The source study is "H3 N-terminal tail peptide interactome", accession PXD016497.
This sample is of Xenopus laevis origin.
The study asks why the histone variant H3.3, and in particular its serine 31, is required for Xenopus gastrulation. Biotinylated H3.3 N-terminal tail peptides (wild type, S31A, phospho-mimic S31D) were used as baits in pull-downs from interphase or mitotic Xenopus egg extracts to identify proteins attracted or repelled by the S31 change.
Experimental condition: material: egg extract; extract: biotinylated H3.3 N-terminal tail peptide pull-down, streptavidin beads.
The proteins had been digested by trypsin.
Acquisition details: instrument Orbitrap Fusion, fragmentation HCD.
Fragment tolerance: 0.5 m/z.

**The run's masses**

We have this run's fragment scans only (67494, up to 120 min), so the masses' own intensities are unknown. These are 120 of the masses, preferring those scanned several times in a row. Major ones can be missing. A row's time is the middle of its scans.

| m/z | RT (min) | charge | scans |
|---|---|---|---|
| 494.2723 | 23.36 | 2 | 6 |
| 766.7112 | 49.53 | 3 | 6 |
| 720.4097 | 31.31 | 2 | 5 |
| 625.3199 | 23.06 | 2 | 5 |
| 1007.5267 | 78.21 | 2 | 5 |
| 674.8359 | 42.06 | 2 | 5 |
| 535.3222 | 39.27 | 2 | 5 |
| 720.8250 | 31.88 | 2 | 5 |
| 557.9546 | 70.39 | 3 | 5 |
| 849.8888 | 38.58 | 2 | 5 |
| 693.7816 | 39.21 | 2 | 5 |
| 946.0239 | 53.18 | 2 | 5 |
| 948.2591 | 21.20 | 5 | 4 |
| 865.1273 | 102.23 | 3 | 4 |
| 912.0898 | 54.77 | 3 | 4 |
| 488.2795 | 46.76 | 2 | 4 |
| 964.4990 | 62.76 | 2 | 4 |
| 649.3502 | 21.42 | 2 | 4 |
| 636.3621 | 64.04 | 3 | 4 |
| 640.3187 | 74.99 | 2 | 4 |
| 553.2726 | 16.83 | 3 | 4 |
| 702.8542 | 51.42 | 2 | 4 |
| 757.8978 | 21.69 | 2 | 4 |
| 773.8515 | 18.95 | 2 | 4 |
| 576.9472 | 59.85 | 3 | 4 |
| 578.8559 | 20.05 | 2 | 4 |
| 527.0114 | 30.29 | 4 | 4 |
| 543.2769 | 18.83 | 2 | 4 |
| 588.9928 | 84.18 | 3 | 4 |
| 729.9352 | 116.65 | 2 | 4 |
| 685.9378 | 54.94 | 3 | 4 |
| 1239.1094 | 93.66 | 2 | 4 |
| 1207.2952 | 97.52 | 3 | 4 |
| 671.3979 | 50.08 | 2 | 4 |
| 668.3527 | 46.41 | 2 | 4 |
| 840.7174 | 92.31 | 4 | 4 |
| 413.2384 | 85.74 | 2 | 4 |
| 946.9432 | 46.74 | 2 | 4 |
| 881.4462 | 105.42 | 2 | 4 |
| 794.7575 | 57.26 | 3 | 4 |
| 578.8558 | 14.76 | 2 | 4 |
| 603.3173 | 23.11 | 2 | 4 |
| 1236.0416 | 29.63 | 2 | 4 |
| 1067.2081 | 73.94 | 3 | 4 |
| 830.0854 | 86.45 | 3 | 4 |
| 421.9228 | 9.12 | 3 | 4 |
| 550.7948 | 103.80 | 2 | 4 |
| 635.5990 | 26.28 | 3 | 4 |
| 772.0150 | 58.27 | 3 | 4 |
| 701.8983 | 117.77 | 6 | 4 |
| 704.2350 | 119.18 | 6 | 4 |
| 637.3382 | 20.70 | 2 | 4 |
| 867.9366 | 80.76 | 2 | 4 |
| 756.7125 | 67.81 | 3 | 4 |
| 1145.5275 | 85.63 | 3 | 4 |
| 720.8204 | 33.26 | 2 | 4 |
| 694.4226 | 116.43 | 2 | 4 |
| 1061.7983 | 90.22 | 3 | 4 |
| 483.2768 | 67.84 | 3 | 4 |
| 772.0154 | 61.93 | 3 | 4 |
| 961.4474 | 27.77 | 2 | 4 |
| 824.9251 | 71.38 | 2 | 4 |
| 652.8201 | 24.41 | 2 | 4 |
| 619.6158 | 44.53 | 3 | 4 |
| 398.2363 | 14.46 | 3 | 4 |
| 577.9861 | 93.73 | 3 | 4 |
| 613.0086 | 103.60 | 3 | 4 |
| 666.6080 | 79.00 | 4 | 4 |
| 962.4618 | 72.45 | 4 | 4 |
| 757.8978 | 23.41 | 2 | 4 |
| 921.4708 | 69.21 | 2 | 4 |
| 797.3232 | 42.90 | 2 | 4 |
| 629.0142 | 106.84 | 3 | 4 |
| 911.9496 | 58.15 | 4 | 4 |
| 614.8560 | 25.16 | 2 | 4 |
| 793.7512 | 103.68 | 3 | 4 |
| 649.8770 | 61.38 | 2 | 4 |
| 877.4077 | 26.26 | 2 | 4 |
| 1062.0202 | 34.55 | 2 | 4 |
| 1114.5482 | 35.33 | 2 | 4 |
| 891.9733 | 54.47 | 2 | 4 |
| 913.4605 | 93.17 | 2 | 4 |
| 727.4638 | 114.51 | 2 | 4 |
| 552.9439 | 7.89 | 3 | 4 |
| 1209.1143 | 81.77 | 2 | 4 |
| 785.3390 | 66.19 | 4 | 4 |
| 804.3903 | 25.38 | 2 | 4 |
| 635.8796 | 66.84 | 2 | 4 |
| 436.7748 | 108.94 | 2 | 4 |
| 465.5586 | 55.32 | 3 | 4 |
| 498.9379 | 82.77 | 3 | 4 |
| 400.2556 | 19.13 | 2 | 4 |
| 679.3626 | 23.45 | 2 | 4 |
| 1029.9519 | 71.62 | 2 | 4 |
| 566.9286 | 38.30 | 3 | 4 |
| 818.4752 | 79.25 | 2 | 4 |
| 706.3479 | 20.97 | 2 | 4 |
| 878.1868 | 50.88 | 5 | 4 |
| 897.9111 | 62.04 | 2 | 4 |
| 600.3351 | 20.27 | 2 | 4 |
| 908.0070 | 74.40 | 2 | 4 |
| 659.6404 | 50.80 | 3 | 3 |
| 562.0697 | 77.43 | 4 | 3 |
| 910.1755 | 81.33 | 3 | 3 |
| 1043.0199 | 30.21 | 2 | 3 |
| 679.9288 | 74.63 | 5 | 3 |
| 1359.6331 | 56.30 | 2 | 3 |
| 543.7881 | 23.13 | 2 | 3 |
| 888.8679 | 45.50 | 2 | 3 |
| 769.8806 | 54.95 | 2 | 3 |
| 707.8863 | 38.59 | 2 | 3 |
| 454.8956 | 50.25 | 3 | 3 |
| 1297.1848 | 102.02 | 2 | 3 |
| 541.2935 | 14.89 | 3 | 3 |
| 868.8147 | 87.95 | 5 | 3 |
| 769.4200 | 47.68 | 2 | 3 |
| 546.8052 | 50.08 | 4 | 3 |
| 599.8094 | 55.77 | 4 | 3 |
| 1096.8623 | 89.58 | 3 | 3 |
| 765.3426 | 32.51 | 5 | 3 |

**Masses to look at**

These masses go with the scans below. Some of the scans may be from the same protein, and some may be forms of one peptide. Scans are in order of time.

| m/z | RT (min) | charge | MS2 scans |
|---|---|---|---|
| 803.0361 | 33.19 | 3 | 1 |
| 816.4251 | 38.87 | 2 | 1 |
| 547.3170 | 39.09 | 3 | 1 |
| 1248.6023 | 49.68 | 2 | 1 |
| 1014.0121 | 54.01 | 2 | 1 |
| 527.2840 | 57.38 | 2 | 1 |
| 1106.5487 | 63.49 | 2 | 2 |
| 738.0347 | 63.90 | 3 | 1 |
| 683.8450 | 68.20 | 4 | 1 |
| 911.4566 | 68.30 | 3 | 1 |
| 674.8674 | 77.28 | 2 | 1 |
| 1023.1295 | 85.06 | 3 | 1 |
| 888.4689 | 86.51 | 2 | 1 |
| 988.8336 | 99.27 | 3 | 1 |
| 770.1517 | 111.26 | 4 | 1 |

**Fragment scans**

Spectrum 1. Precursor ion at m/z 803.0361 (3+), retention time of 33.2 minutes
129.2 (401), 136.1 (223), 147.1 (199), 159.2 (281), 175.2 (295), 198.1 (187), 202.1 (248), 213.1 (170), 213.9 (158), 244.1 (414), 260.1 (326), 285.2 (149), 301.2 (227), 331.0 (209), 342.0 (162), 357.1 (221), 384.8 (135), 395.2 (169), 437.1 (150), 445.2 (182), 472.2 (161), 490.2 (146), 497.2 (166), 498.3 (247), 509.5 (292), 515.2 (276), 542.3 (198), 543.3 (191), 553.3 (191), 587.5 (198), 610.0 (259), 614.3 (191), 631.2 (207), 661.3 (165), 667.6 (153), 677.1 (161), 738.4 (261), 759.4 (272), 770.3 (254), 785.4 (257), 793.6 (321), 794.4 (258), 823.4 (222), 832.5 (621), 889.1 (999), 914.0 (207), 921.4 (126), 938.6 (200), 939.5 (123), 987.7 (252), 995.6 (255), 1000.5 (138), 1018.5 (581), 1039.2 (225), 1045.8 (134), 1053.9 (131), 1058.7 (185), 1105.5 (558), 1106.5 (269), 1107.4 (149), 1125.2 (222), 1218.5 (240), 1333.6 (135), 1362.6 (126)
Rank 1: ASGDSNVIENSDISPEMKEQEK, probability 99%
Peak annotations: 147.1 [y(1)] | 661.3 [y(5)] | 921.4 [y(7)] | 1018.5 [y(8)] | 1105.5 [y(9)] | 553.3 [y(9)++] | 1218.5 [y(10)] | 610.0 [y(10)++] | 1333.6 [y(11)] | 667.6 [y(11)++] | 832.5 [y(14)++] | 889.1 [y(15)++] | 938.6 [y(16)++] | 995.6 [y(17)++] | 1039.2 [y(18)++] | 1125.2 [y(20)++] | 159.2 [b(2)] | 331.0 [b(4)] | 631.2 [b(7)] | 129.2 [y(1)-H2O] | 1000.5 [y(8)-H2O] | 198.1 [b(3)-H2O] | 614.3 [b(7)-NH3] | 515.2 [y(4)-H2O or b(6)-NH3] | 1106.5 [y(9) 13C]

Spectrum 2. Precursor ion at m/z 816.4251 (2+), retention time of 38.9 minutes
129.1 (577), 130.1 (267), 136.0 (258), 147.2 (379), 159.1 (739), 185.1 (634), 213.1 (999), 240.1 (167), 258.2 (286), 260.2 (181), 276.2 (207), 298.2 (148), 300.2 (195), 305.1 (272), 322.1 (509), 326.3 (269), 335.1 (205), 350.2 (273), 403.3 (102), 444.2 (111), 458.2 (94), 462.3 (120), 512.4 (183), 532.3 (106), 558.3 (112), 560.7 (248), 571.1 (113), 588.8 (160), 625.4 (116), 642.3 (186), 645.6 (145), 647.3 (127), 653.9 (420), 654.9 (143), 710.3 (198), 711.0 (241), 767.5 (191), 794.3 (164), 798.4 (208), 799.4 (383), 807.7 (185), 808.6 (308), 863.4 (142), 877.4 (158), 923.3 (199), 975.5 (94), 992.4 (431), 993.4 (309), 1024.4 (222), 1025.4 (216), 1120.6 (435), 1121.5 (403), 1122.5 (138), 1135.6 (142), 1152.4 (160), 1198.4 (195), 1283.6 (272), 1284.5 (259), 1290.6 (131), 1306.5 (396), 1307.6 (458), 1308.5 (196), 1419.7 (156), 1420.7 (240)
Rank 1: VIIWKEENGTWEK, probability 99%
Peak annotations: 147.2 [y(1)] | 276.2 [y(2)] | 462.3 [y(3)] | 863.4 [y(7)] | 992.4 [y(8)] | 1120.6 [y(9)] | 560.7 [y(9)++] | 1306.5 [y(10)] | 653.9 [y(10)++] | 1419.7 [y(11)] | 710.3 [y(11)++] | 213.1 [b(2)] | 326.3 [b(3)] | 512.4 [b(4)] | 129.1 [y(1)-H2O] | 258.2 [y(2)-H2O] | 444.2 [y(3)-H2O] | 185.1 [a(2)] | 298.2 [a(3)] | 807.7 [precursor-H2O++] | 159.1 [imm W] | 993.4 [y(8) 13C]

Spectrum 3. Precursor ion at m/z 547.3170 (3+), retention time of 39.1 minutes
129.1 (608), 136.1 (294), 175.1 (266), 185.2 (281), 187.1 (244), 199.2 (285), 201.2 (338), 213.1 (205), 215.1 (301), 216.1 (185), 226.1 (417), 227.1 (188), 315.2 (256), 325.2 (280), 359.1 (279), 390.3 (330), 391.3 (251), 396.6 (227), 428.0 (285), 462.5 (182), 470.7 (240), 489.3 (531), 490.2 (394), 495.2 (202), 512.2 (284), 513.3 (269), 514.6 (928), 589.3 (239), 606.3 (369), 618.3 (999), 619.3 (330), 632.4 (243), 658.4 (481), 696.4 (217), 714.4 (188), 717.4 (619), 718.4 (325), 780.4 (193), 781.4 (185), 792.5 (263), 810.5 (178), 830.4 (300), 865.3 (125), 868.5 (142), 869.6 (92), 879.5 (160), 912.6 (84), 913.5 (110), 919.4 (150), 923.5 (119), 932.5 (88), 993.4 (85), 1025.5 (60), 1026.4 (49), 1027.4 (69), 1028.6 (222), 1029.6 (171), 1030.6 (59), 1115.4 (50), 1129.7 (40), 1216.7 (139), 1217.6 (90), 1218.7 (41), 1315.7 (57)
Rank 1: no confident match

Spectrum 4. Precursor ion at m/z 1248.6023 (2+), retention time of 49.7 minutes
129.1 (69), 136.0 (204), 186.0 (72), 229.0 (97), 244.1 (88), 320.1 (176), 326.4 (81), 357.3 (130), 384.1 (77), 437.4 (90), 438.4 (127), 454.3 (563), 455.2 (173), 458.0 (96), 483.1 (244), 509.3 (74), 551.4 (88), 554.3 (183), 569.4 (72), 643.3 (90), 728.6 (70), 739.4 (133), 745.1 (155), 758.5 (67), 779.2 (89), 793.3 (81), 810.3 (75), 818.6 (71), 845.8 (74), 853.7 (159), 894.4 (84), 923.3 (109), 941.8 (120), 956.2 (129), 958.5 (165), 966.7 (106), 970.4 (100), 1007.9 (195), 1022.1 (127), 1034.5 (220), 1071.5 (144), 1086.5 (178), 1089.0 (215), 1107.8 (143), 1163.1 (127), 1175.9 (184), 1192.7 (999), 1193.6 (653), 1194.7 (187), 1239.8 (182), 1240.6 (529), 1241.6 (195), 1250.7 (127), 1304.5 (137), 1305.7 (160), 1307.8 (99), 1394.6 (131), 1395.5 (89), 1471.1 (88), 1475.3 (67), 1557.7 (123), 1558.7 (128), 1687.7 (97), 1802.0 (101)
Rank 1: VGYYVNNEYSDPELRENPPLK, probability 99%
Peak annotations: 357.3 [y(3)] | 454.3 [y(4)] | 853.7 [y(7)] | 966.7 [y(8)] | 1192.7 [y(10)] | 1307.8 [y(11)] | 1557.7 [y(13)] | 1089.0 [y(18)++] | 320.1 [b(3)] | 483.1 [b(4)] | 810.3 [b(7)] | 1304.5 [b(11)] | 1022.1 [b(17)++] | 551.4 [y(5)-NH3] | 793.3 [b(7)-NH3] | 554.3 [a(5)] | 1239.8 [precursor-H2O++] | 136.0 [imm Y] | 1193.6 [y(10) 13C] | 1558.7 [y(13) 13C]

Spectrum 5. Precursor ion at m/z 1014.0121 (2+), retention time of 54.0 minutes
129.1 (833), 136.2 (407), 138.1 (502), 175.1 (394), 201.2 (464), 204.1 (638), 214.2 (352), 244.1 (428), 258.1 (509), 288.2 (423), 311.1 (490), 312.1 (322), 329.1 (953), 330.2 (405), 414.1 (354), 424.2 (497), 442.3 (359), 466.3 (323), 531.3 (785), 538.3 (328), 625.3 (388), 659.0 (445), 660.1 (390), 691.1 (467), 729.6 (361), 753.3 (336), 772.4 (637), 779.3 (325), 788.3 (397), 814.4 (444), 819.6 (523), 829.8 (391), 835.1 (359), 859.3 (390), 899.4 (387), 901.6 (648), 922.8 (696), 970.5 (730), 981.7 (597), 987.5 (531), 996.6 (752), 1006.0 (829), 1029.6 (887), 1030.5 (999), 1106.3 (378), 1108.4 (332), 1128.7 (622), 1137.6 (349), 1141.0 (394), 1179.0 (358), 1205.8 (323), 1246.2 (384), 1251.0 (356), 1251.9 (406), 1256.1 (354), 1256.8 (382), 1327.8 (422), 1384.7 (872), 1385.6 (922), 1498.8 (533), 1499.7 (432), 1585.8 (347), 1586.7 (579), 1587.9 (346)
Rank 1: AEQLSNGAQVQELQNELR, probability 99%
Peak annotations: 175.1 [y(1)] | 288.2 [y(2)] | 531.3 [y(4)] | 772.4 [y(6)] | 901.6 [y(7)] | 1029.6 [y(8)] | 1128.7 [y(9)] | 1256.8 [y(10)] | 1327.8 [y(11)] | 1384.7 [y(12)] | 1498.8 [y(13)] | 1585.8 [y(14)] | 201.2 [b(2)] | 329.1 [b(3)] | 442.3 [b(4)] | 899.4 [b(9)] | 311.1 [b(3)-H2O] | 424.2 [b(4)-H2O] | 625.3 [b(6)-H2O] | 753.3 [b(8)-H2O] | 1385.6 [y(12) 13C] | 1499.7 [y(13) 13C]

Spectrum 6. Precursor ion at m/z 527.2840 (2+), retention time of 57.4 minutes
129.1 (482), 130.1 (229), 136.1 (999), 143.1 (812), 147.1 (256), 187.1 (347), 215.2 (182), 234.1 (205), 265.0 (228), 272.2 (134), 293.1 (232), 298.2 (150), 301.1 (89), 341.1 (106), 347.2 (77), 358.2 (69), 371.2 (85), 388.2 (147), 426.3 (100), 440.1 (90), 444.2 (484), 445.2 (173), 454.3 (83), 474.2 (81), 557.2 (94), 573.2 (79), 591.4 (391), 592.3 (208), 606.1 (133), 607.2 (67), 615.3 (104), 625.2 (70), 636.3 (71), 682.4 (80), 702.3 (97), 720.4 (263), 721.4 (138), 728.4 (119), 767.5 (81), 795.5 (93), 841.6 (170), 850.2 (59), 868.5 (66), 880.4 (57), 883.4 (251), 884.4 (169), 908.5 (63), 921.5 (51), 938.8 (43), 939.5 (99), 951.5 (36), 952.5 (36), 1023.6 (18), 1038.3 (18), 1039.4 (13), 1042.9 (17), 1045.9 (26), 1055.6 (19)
Rank 1: GLYEFPLSK, probability 99%
Peak annotations: 147.1 [y(1)] | 234.1 [y(2)] | 347.2 [y(3)] | 444.2 [y(4)] | 591.4 [y(5)] | 720.4 [y(6)] | 883.4 [y(7)] | 129.1 [y(1)-H2O] | 426.3 [y(4)-H2O] | 573.2 [y(5)-H2O] | 143.1 [a(2)] | 136.1 [imm Y] | 721.4 [y(6) 13C] | 884.4 [y(7) 13C]

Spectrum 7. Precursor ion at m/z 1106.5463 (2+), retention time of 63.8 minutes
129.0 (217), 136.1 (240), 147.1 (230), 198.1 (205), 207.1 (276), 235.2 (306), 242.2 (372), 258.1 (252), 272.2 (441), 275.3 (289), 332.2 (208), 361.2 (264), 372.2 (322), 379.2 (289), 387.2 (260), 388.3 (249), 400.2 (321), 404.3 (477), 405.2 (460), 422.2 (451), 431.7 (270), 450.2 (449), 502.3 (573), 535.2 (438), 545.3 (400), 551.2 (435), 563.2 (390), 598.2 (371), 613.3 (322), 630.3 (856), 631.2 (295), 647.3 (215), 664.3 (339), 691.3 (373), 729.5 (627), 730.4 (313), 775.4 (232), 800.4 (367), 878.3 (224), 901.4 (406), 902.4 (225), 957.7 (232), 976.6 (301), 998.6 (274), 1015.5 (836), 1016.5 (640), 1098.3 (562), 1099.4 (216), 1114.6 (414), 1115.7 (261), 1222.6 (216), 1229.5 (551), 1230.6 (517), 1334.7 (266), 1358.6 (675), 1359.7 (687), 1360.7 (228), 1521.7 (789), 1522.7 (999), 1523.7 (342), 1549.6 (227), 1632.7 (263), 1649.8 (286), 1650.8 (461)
Rank 1: YAGSALQYEDVNTAVQNLQK, probability 99%
Peak annotations: 147.1 [y(1)] | 275.3 [y(2)] | 502.3 [y(4)] | 630.3 [y(5)] | 729.5 [y(6)] | 800.4 [y(7)] | 901.4 [y(8)] | 1015.5 [y(9)] | 1114.6 [y(10)] | 1229.5 [y(11)] | 1358.6 [y(12)] | 1521.7 [y(13)] | 1649.8 [y(14)] | 235.2 [b(2)] | 379.2 [b(4)] | 450.2 [b(5)] | 563.2 [b(6)] | 691.3 [b(7)] | 129.0 [y(1)-H2O] | 258.1 [y(2)-NH3] | 613.3 [y(5)-NH3] | 1632.7 [y(14)-NH3] | 361.2 [b(4)-H2O] | 545.3 [b(6)-H2O] | 207.1 [a(2)] | 422.2 [a(5)] | 535.2 [a(6)] | 631.2 [y(5) 13C] | 730.4 [y(6) 13C] | 902.4 [y(8) 13C] | 1016.5 [y(9) 13C] | 1115.7 [y(10) 13C] | 1230.6 [y(11) 13C] | 1359.7 [y(12) 13C]

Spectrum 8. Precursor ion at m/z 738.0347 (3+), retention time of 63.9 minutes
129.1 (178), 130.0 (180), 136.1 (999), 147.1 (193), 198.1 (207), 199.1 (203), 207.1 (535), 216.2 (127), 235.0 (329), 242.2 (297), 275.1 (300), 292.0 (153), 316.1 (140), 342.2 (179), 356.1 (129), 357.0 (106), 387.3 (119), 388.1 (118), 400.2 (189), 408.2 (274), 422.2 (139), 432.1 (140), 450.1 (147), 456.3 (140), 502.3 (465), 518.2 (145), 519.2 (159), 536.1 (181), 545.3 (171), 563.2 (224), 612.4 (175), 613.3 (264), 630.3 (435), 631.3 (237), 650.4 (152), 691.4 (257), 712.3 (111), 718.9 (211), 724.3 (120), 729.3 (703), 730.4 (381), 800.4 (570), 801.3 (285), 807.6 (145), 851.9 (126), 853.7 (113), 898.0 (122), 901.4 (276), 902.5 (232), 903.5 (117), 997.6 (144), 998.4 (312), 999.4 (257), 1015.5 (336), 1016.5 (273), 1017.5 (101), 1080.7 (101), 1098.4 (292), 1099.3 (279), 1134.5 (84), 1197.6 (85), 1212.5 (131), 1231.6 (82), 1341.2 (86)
The same neutral mass as scan 7, in a different charge state and at about the same time. Shared peaks include scan 7's y(1), y(2), y(4), y(5), y(6), y(7), y(8) and y(9).
Rank 1: YAGSALQYEDVNTAVQNLQK, probability 99%
Peak annotations: 147.1 [y(1)] | 275.1 [y(2)] | 502.3 [y(4)] | 630.3 [y(5)] | 729.3 [y(6)] | 800.4 [y(7)] | 901.4 [y(8)] | 1015.5 [y(9)] | 235.0 [b(2)] | 292.0 [b(3)] | 450.1 [b(5)] | 563.2 [b(6)] | 691.4 [b(7)] | 1098.4 [b(10)] | 1197.6 [b(11)] | 130.0 [y(1)-NH3] | 613.3 [y(5)-NH3] | 998.4 [y(9)-NH3] | 432.1 [b(5)-H2O] | 545.3 [b(6)-H2O] | 207.1 [a(2)] | 422.2 [a(5)] | 136.1 [imm Y] | 631.3 [y(5) 13C] | 730.4 [y(6) 13C] | 801.3 [y(7) 13C] | 1016.5 [y(9) 13C]

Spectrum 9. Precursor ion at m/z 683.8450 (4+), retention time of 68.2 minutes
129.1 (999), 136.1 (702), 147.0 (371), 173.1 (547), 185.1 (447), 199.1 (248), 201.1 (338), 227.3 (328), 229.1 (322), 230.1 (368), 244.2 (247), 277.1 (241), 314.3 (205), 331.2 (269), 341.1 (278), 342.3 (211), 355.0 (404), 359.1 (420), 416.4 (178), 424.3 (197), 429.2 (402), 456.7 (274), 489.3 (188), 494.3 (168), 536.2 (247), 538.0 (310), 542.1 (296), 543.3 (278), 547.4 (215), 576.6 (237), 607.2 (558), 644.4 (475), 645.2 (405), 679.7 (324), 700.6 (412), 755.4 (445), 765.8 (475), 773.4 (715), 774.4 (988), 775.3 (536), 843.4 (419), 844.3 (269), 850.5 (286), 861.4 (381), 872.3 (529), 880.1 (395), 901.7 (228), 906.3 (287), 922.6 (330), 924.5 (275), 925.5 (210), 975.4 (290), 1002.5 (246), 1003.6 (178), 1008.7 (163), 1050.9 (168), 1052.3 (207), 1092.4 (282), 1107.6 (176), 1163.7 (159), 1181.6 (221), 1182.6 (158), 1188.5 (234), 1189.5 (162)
Rank 1: KQLGDCESITQEIVGSAHVENYALK, probability 99%
Peak annotations: 147.0 [y(1)] | 331.2 [y(3)] | 494.3 [y(4)] | 1188.5 [y(11)] | 644.4 [y(12)++] | 700.6 [y(13)++] | 765.8 [y(14)++] | 880.1 [y(16)++] | 542.1 [b(5)] | 774.4 [b(7)] | 861.4 [b(8)] | 843.4 [b(8)-H2O] | 229.1 [a(2)] | 129.1 [y(1)-H2O or b(2)++] | 679.7 [precursor-H2O++++] | 136.1 [imm Y] | 775.3 [b(7) 13C] | 844.3 [b(8)-H2O 13C] | 1189.5 [y(11) 13C]

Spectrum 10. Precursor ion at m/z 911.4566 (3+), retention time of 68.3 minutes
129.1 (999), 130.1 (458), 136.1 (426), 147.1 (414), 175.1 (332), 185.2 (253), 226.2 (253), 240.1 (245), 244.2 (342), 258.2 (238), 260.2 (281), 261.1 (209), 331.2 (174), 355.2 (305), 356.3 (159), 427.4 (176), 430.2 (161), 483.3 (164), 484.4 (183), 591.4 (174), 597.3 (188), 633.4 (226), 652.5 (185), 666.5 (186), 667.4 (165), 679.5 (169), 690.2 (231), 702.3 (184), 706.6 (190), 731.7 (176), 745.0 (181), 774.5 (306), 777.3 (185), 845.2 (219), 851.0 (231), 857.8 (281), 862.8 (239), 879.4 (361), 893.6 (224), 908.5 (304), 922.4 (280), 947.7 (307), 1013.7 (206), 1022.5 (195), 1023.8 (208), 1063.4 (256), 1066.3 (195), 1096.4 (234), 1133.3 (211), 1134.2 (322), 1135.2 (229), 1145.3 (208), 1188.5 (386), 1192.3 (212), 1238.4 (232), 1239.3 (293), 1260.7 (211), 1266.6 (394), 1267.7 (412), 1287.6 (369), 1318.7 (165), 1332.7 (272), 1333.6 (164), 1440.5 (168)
The same neutral mass as scan 9, at another charge and at about the same time. Shared peaks include that scan's b(7), y(1), y(3) and y(11).
Rank 1: KQLGDCESITQEIVGSAHVENYALK, probability 99%
Peak annotations: 147.1 [y(1)] | 260.2 [y(2)] | 331.2 [y(3)] | 1188.5 [y(11)] | 1287.6 [y(12)] | 430.2 [y(12)+++] | 1096.4 [y(20)++] | 427.4 [b(4)] | 774.5 [b(7)] | 1332.7 [b(12)] | 845.2 [b(16)++] | 1063.4 [b(20)++] | 591.4 [y(5)-NH3] | 240.1 [b(2)-NH3] | 129.1 [y(1)-H2O or b(2)++] | 136.1 [imm Y] | 1333.6 [b(12) 13C]

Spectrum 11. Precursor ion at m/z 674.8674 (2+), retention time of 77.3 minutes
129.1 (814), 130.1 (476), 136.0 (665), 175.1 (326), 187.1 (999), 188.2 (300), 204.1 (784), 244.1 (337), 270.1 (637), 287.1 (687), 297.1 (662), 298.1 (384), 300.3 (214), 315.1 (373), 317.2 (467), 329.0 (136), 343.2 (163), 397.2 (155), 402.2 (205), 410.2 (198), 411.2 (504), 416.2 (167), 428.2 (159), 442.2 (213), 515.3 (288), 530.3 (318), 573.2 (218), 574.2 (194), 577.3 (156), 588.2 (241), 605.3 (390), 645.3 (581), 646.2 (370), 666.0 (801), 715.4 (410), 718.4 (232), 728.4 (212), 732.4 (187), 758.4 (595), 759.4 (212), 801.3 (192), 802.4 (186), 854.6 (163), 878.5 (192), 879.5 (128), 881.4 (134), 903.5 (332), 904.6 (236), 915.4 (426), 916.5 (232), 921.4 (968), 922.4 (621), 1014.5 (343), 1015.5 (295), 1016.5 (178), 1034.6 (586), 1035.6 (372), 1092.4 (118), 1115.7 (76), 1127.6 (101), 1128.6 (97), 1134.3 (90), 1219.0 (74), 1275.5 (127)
Rank 1: QWIYLDNVIGK, probability 99%
Peak annotations: 204.1 [y(2)] | 317.2 [y(3)] | 416.2 [y(4)] | 530.3 [y(5)] | 645.3 [y(6)] | 758.4 [y(7)] | 921.4 [y(8)] | 1034.6 [y(9)] | 315.1 [b(2)] | 428.2 [b(3)] | 129.1 [y(1)-H2O] | 297.1 [b(2)-H2O] | 410.2 [b(3)-H2O] | 411.2 [b(3)-NH3] | 573.2 [b(4)-H2O] | 801.3 [b(6)-H2O] | 915.4 [b(7)-H2O] | 1014.5 [b(8)-H2O] | 1127.6 [b(9)-H2O] | 287.1 [a(2)] | 666.0 [precursor-H2O++] | 136.0 [imm Y] | 759.4 [y(7) 13C] | 916.5 [b(7)-H2O 13C] | 922.4 [y(8) 13C] | 1035.6 [y(9) 13C]

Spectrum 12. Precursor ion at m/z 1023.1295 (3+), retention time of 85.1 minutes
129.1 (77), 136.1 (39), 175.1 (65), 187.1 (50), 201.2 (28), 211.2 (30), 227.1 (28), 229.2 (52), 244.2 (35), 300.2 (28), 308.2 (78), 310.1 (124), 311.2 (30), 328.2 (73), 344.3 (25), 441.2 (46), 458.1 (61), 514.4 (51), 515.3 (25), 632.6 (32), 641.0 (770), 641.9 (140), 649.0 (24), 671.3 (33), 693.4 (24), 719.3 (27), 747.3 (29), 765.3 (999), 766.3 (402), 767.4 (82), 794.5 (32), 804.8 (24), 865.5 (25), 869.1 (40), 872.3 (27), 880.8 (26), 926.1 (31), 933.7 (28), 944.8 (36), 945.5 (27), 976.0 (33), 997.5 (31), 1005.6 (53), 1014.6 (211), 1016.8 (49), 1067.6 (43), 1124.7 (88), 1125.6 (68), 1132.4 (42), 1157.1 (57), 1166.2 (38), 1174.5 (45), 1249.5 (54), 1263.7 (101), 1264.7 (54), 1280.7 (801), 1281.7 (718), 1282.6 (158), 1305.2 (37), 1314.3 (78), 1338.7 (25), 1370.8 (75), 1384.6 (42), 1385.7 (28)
Rank 1: (ac)-VSVINTVDTSHEDMIHDAQM(ox)DYYGIR, probability 90%
Peak annotations: 175.1 [y(1)] | 671.3 [y(5)] | 1132.4 [y(9)] | 1384.6 [y(11)] | 1005.6 [y(16)++] | 1157.1 [y(19)++] | 1314.3 [y(22)++] | 1370.8 [y(23)++] | 229.2 [b(2)] | 441.2 [b(4)] | 1280.7 [b(22)++] | 211.2 [b(2)-H2O] | 310.1 [b(3)-H2O] | 201.2 [a(2)] | 300.2 [a(3)] | 136.1 [imm Y] | 1385.7 [y(11) 13C]

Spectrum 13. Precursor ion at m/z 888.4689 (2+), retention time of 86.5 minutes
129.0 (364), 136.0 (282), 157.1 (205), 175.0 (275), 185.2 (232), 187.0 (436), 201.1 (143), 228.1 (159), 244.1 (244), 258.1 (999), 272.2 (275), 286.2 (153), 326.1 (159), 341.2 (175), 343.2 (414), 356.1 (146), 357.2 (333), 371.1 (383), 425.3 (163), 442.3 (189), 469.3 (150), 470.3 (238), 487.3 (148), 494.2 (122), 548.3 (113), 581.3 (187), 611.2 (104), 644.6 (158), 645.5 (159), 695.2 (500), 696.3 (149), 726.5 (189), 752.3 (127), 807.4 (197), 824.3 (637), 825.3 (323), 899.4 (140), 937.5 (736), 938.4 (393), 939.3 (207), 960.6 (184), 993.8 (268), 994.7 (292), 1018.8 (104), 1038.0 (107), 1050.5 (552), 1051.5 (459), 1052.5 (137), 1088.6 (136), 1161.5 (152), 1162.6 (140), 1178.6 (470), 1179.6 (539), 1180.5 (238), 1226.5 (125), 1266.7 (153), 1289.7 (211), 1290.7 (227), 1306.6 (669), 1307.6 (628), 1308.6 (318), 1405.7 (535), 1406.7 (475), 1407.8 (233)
Rank 1: GEAIVQQLIENSATFR, probability 99%
Peak annotations: 175.0 [y(1)] | 494.2 [y(4)] | 695.2 [y(6)] | 824.3 [y(7)] | 937.5 [y(8)] | 469.3 [y(8)++] | 1050.5 [y(9)] | 1178.6 [y(10)] | 1306.6 [y(11)] | 1405.7 [y(12)] | 187.0 [b(2)] | 258.1 [b(3)] | 371.1 [b(4)] | 470.3 [b(5)] | 157.1 [y(1)-H2O] | 807.4 [y(7)-NH3] | 1161.5 [y(10)-NH3] | 1289.7 [y(11)-NH3] | 343.2 [a(4)] | 581.3 [y(5) or b(6)-NH3] | 696.3 [y(6) 13C] | 825.3 [y(7) 13C] | 938.4 [y(8) 13C] | 1051.5 [y(9) 13C] | 1162.6 [y(10)-NH3 13C] | 1307.6 [y(11) 13C] | 1406.7 [y(12) 13C]

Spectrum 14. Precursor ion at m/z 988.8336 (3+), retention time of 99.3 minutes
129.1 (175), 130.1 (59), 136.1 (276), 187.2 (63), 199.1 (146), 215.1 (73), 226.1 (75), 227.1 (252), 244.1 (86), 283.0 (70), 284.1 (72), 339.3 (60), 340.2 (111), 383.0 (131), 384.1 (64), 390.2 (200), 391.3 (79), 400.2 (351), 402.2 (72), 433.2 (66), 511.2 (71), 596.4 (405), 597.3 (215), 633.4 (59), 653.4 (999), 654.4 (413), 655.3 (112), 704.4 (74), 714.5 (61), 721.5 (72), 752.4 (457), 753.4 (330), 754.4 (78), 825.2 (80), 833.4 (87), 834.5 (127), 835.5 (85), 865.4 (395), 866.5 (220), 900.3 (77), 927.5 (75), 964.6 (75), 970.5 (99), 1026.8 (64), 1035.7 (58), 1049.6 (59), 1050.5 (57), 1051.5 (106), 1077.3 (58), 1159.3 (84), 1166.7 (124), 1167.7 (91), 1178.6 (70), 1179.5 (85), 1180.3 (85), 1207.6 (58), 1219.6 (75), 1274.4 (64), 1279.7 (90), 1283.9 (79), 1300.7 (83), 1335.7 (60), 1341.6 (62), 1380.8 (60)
Rank 1: IIYVGSAESEEYDQTLDSVLVGPVPAGR, probability 99%
Peak annotations: 400.2 [y(4)] | 596.4 [y(6)] | 653.4 [y(7)] | 752.4 [y(8)] | 865.4 [y(9)] | 433.2 [y(9)++] | 964.6 [y(10)] | 1051.5 [y(11)] | 1279.7 [y(13)] | 1380.8 [y(14)] | 227.1 [b(2)] | 390.2 [b(3)] | 633.4 [b(6)] | 704.4 [b(7)] | 833.4 [b(8)] | 1049.6 [b(10)] | 1178.6 [b(11)] | 1341.6 [b(12)] | 215.1 [y(2)-NH3] | 834.5 [b(15)-H2O++] | 199.1 [a(2)] | 1166.7 [y(12) or y(22)++] | 136.1 [imm Y] | 654.4 [y(7) 13C] | 866.5 [y(9) 13C]

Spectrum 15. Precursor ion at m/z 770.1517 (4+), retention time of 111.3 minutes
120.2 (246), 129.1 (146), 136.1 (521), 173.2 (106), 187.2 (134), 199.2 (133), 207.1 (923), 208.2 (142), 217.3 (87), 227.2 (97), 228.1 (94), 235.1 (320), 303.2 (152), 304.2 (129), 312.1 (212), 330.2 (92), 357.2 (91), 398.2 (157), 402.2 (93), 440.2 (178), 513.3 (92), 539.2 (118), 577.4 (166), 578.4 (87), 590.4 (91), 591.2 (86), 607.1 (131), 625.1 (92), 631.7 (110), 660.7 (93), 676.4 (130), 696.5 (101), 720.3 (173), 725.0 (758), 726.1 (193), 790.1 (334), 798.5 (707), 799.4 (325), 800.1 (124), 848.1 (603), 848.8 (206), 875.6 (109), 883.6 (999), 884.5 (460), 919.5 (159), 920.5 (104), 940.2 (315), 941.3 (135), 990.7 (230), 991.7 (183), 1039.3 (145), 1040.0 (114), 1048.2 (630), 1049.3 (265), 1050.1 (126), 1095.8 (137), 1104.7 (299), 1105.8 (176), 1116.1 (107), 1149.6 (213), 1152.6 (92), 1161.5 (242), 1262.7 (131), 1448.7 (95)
Rank 1: SFYSASLLLDTLAVFGELTEENVHHRK picked at isotope +1, probability 99%
Peak annotations: 303.2 [y(2)] | 440.2 [y(3)] | 577.4 [y(4)] | 676.4 [y(5)] | 919.5 [y(7)] | 1149.6 [y(9)] | 1262.7 [y(10)] | 696.5 [y(11)++] | 1448.7 [y(12)] | 725.0 [y(12)++] | 798.5 [y(13)++] | 848.1 [y(14)++] | 883.6 [y(15)++] | 940.2 [y(16)++] | 990.7 [y(17)++] | 660.7 [y(17)+++] | 1048.2 [y(18)++] | 1104.7 [y(19)++] | 1161.5 [y(20)++] | 235.1 [b(2)] | 398.2 [b(3)] | 129.1 [y(1)-H2O] | 625.1 [b(6)-H2O] | 207.1 [a(2)] | 120.2 [imm F] | 136.1 [imm Y] | 920.5 [y(7) 13C]

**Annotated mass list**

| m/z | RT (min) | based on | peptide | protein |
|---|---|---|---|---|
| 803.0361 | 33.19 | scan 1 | ASGDSNVIENSDISPEMKEQEK | Ribosome receptor lysine/proline rich domain-containing protein (A0A974C8H9) |
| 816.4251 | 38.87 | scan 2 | VIIWKEENGTWEK | sec13.S |
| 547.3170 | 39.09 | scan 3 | unlabelled | - |
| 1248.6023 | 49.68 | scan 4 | VGYYVNNEYSDPELRENPPLK | asf1ab |
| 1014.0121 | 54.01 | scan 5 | AEQLSNGAQVQELQNELR | a variant or close relative of Ribosome receptor lysine/proline rich domain-containing protein (A0A974C8H9) |
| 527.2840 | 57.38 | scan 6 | GLYEFPLSK | trmt6.S |
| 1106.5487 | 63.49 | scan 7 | YAGSALQYEDVNTAVQNLQK | vta1.L |
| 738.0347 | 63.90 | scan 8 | YAGSALQYEDVNTAVQNLQK | vta1.L |
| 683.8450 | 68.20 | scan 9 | KQLGDCESITQEIVGSAHVENYALK | a variant or close relative of vta1.L |
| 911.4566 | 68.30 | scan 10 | KQLGDCESITQEIVGSAHVENYALK | a variant or close relative of vta1.L |
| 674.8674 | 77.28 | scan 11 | QWIYLDNVIGK | trmt6.S |
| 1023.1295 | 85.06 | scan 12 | (ac)-VSVINTVDTSHEDMIHDAQM(ox)DYYGIR | sec13.S |
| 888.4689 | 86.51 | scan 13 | GEAIVQQLIENSATFR | trmt6.S |
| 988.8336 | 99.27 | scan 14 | IIYVGSAESEEYDQTLDSVLVGPVPAGR | asf1ab |
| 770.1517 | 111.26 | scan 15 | SFYSASLLLDTLAVFGELTEENVHHRK picked at isotope +1 | a variant or close relative of vta1.L |

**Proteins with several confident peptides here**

- Scans 1 and 5: 2 peptides of Ribosome receptor lysine/proline rich domain-containing protein (XELAEV_18039843mg, A0A974C8H9) or of its close relatives.
- Scans 2 and 12: 2 peptides of Protein SEC13 homolog (sec13.S, Q7ZYJ8). These scans cover residues 2-27 and 83-95 of its 320 residues.
- Scans 4 and 14: 2 peptides of Histone chaperone asf1a-B (asf1ab, Q7T0M6). These scans cover residues 42-69 and 109-129 of its 200 residues.
- Scans 6, 11 and 13: 3 peptides of tRNA (adenine(58)-N(1))-methyltransferase non-catalytic subunit TRM6 (trmt6.S, Q6GQD8). These scans cover residues 42-52, 112-127 and 244-252 of its 479 residues.
- Scans 7, 8, 9, 10 and 15: 3 peptides of Vacuolar protein sorting-associated protein VTA1 homolog (vta1.L, Q66IX6) or of its close relatives.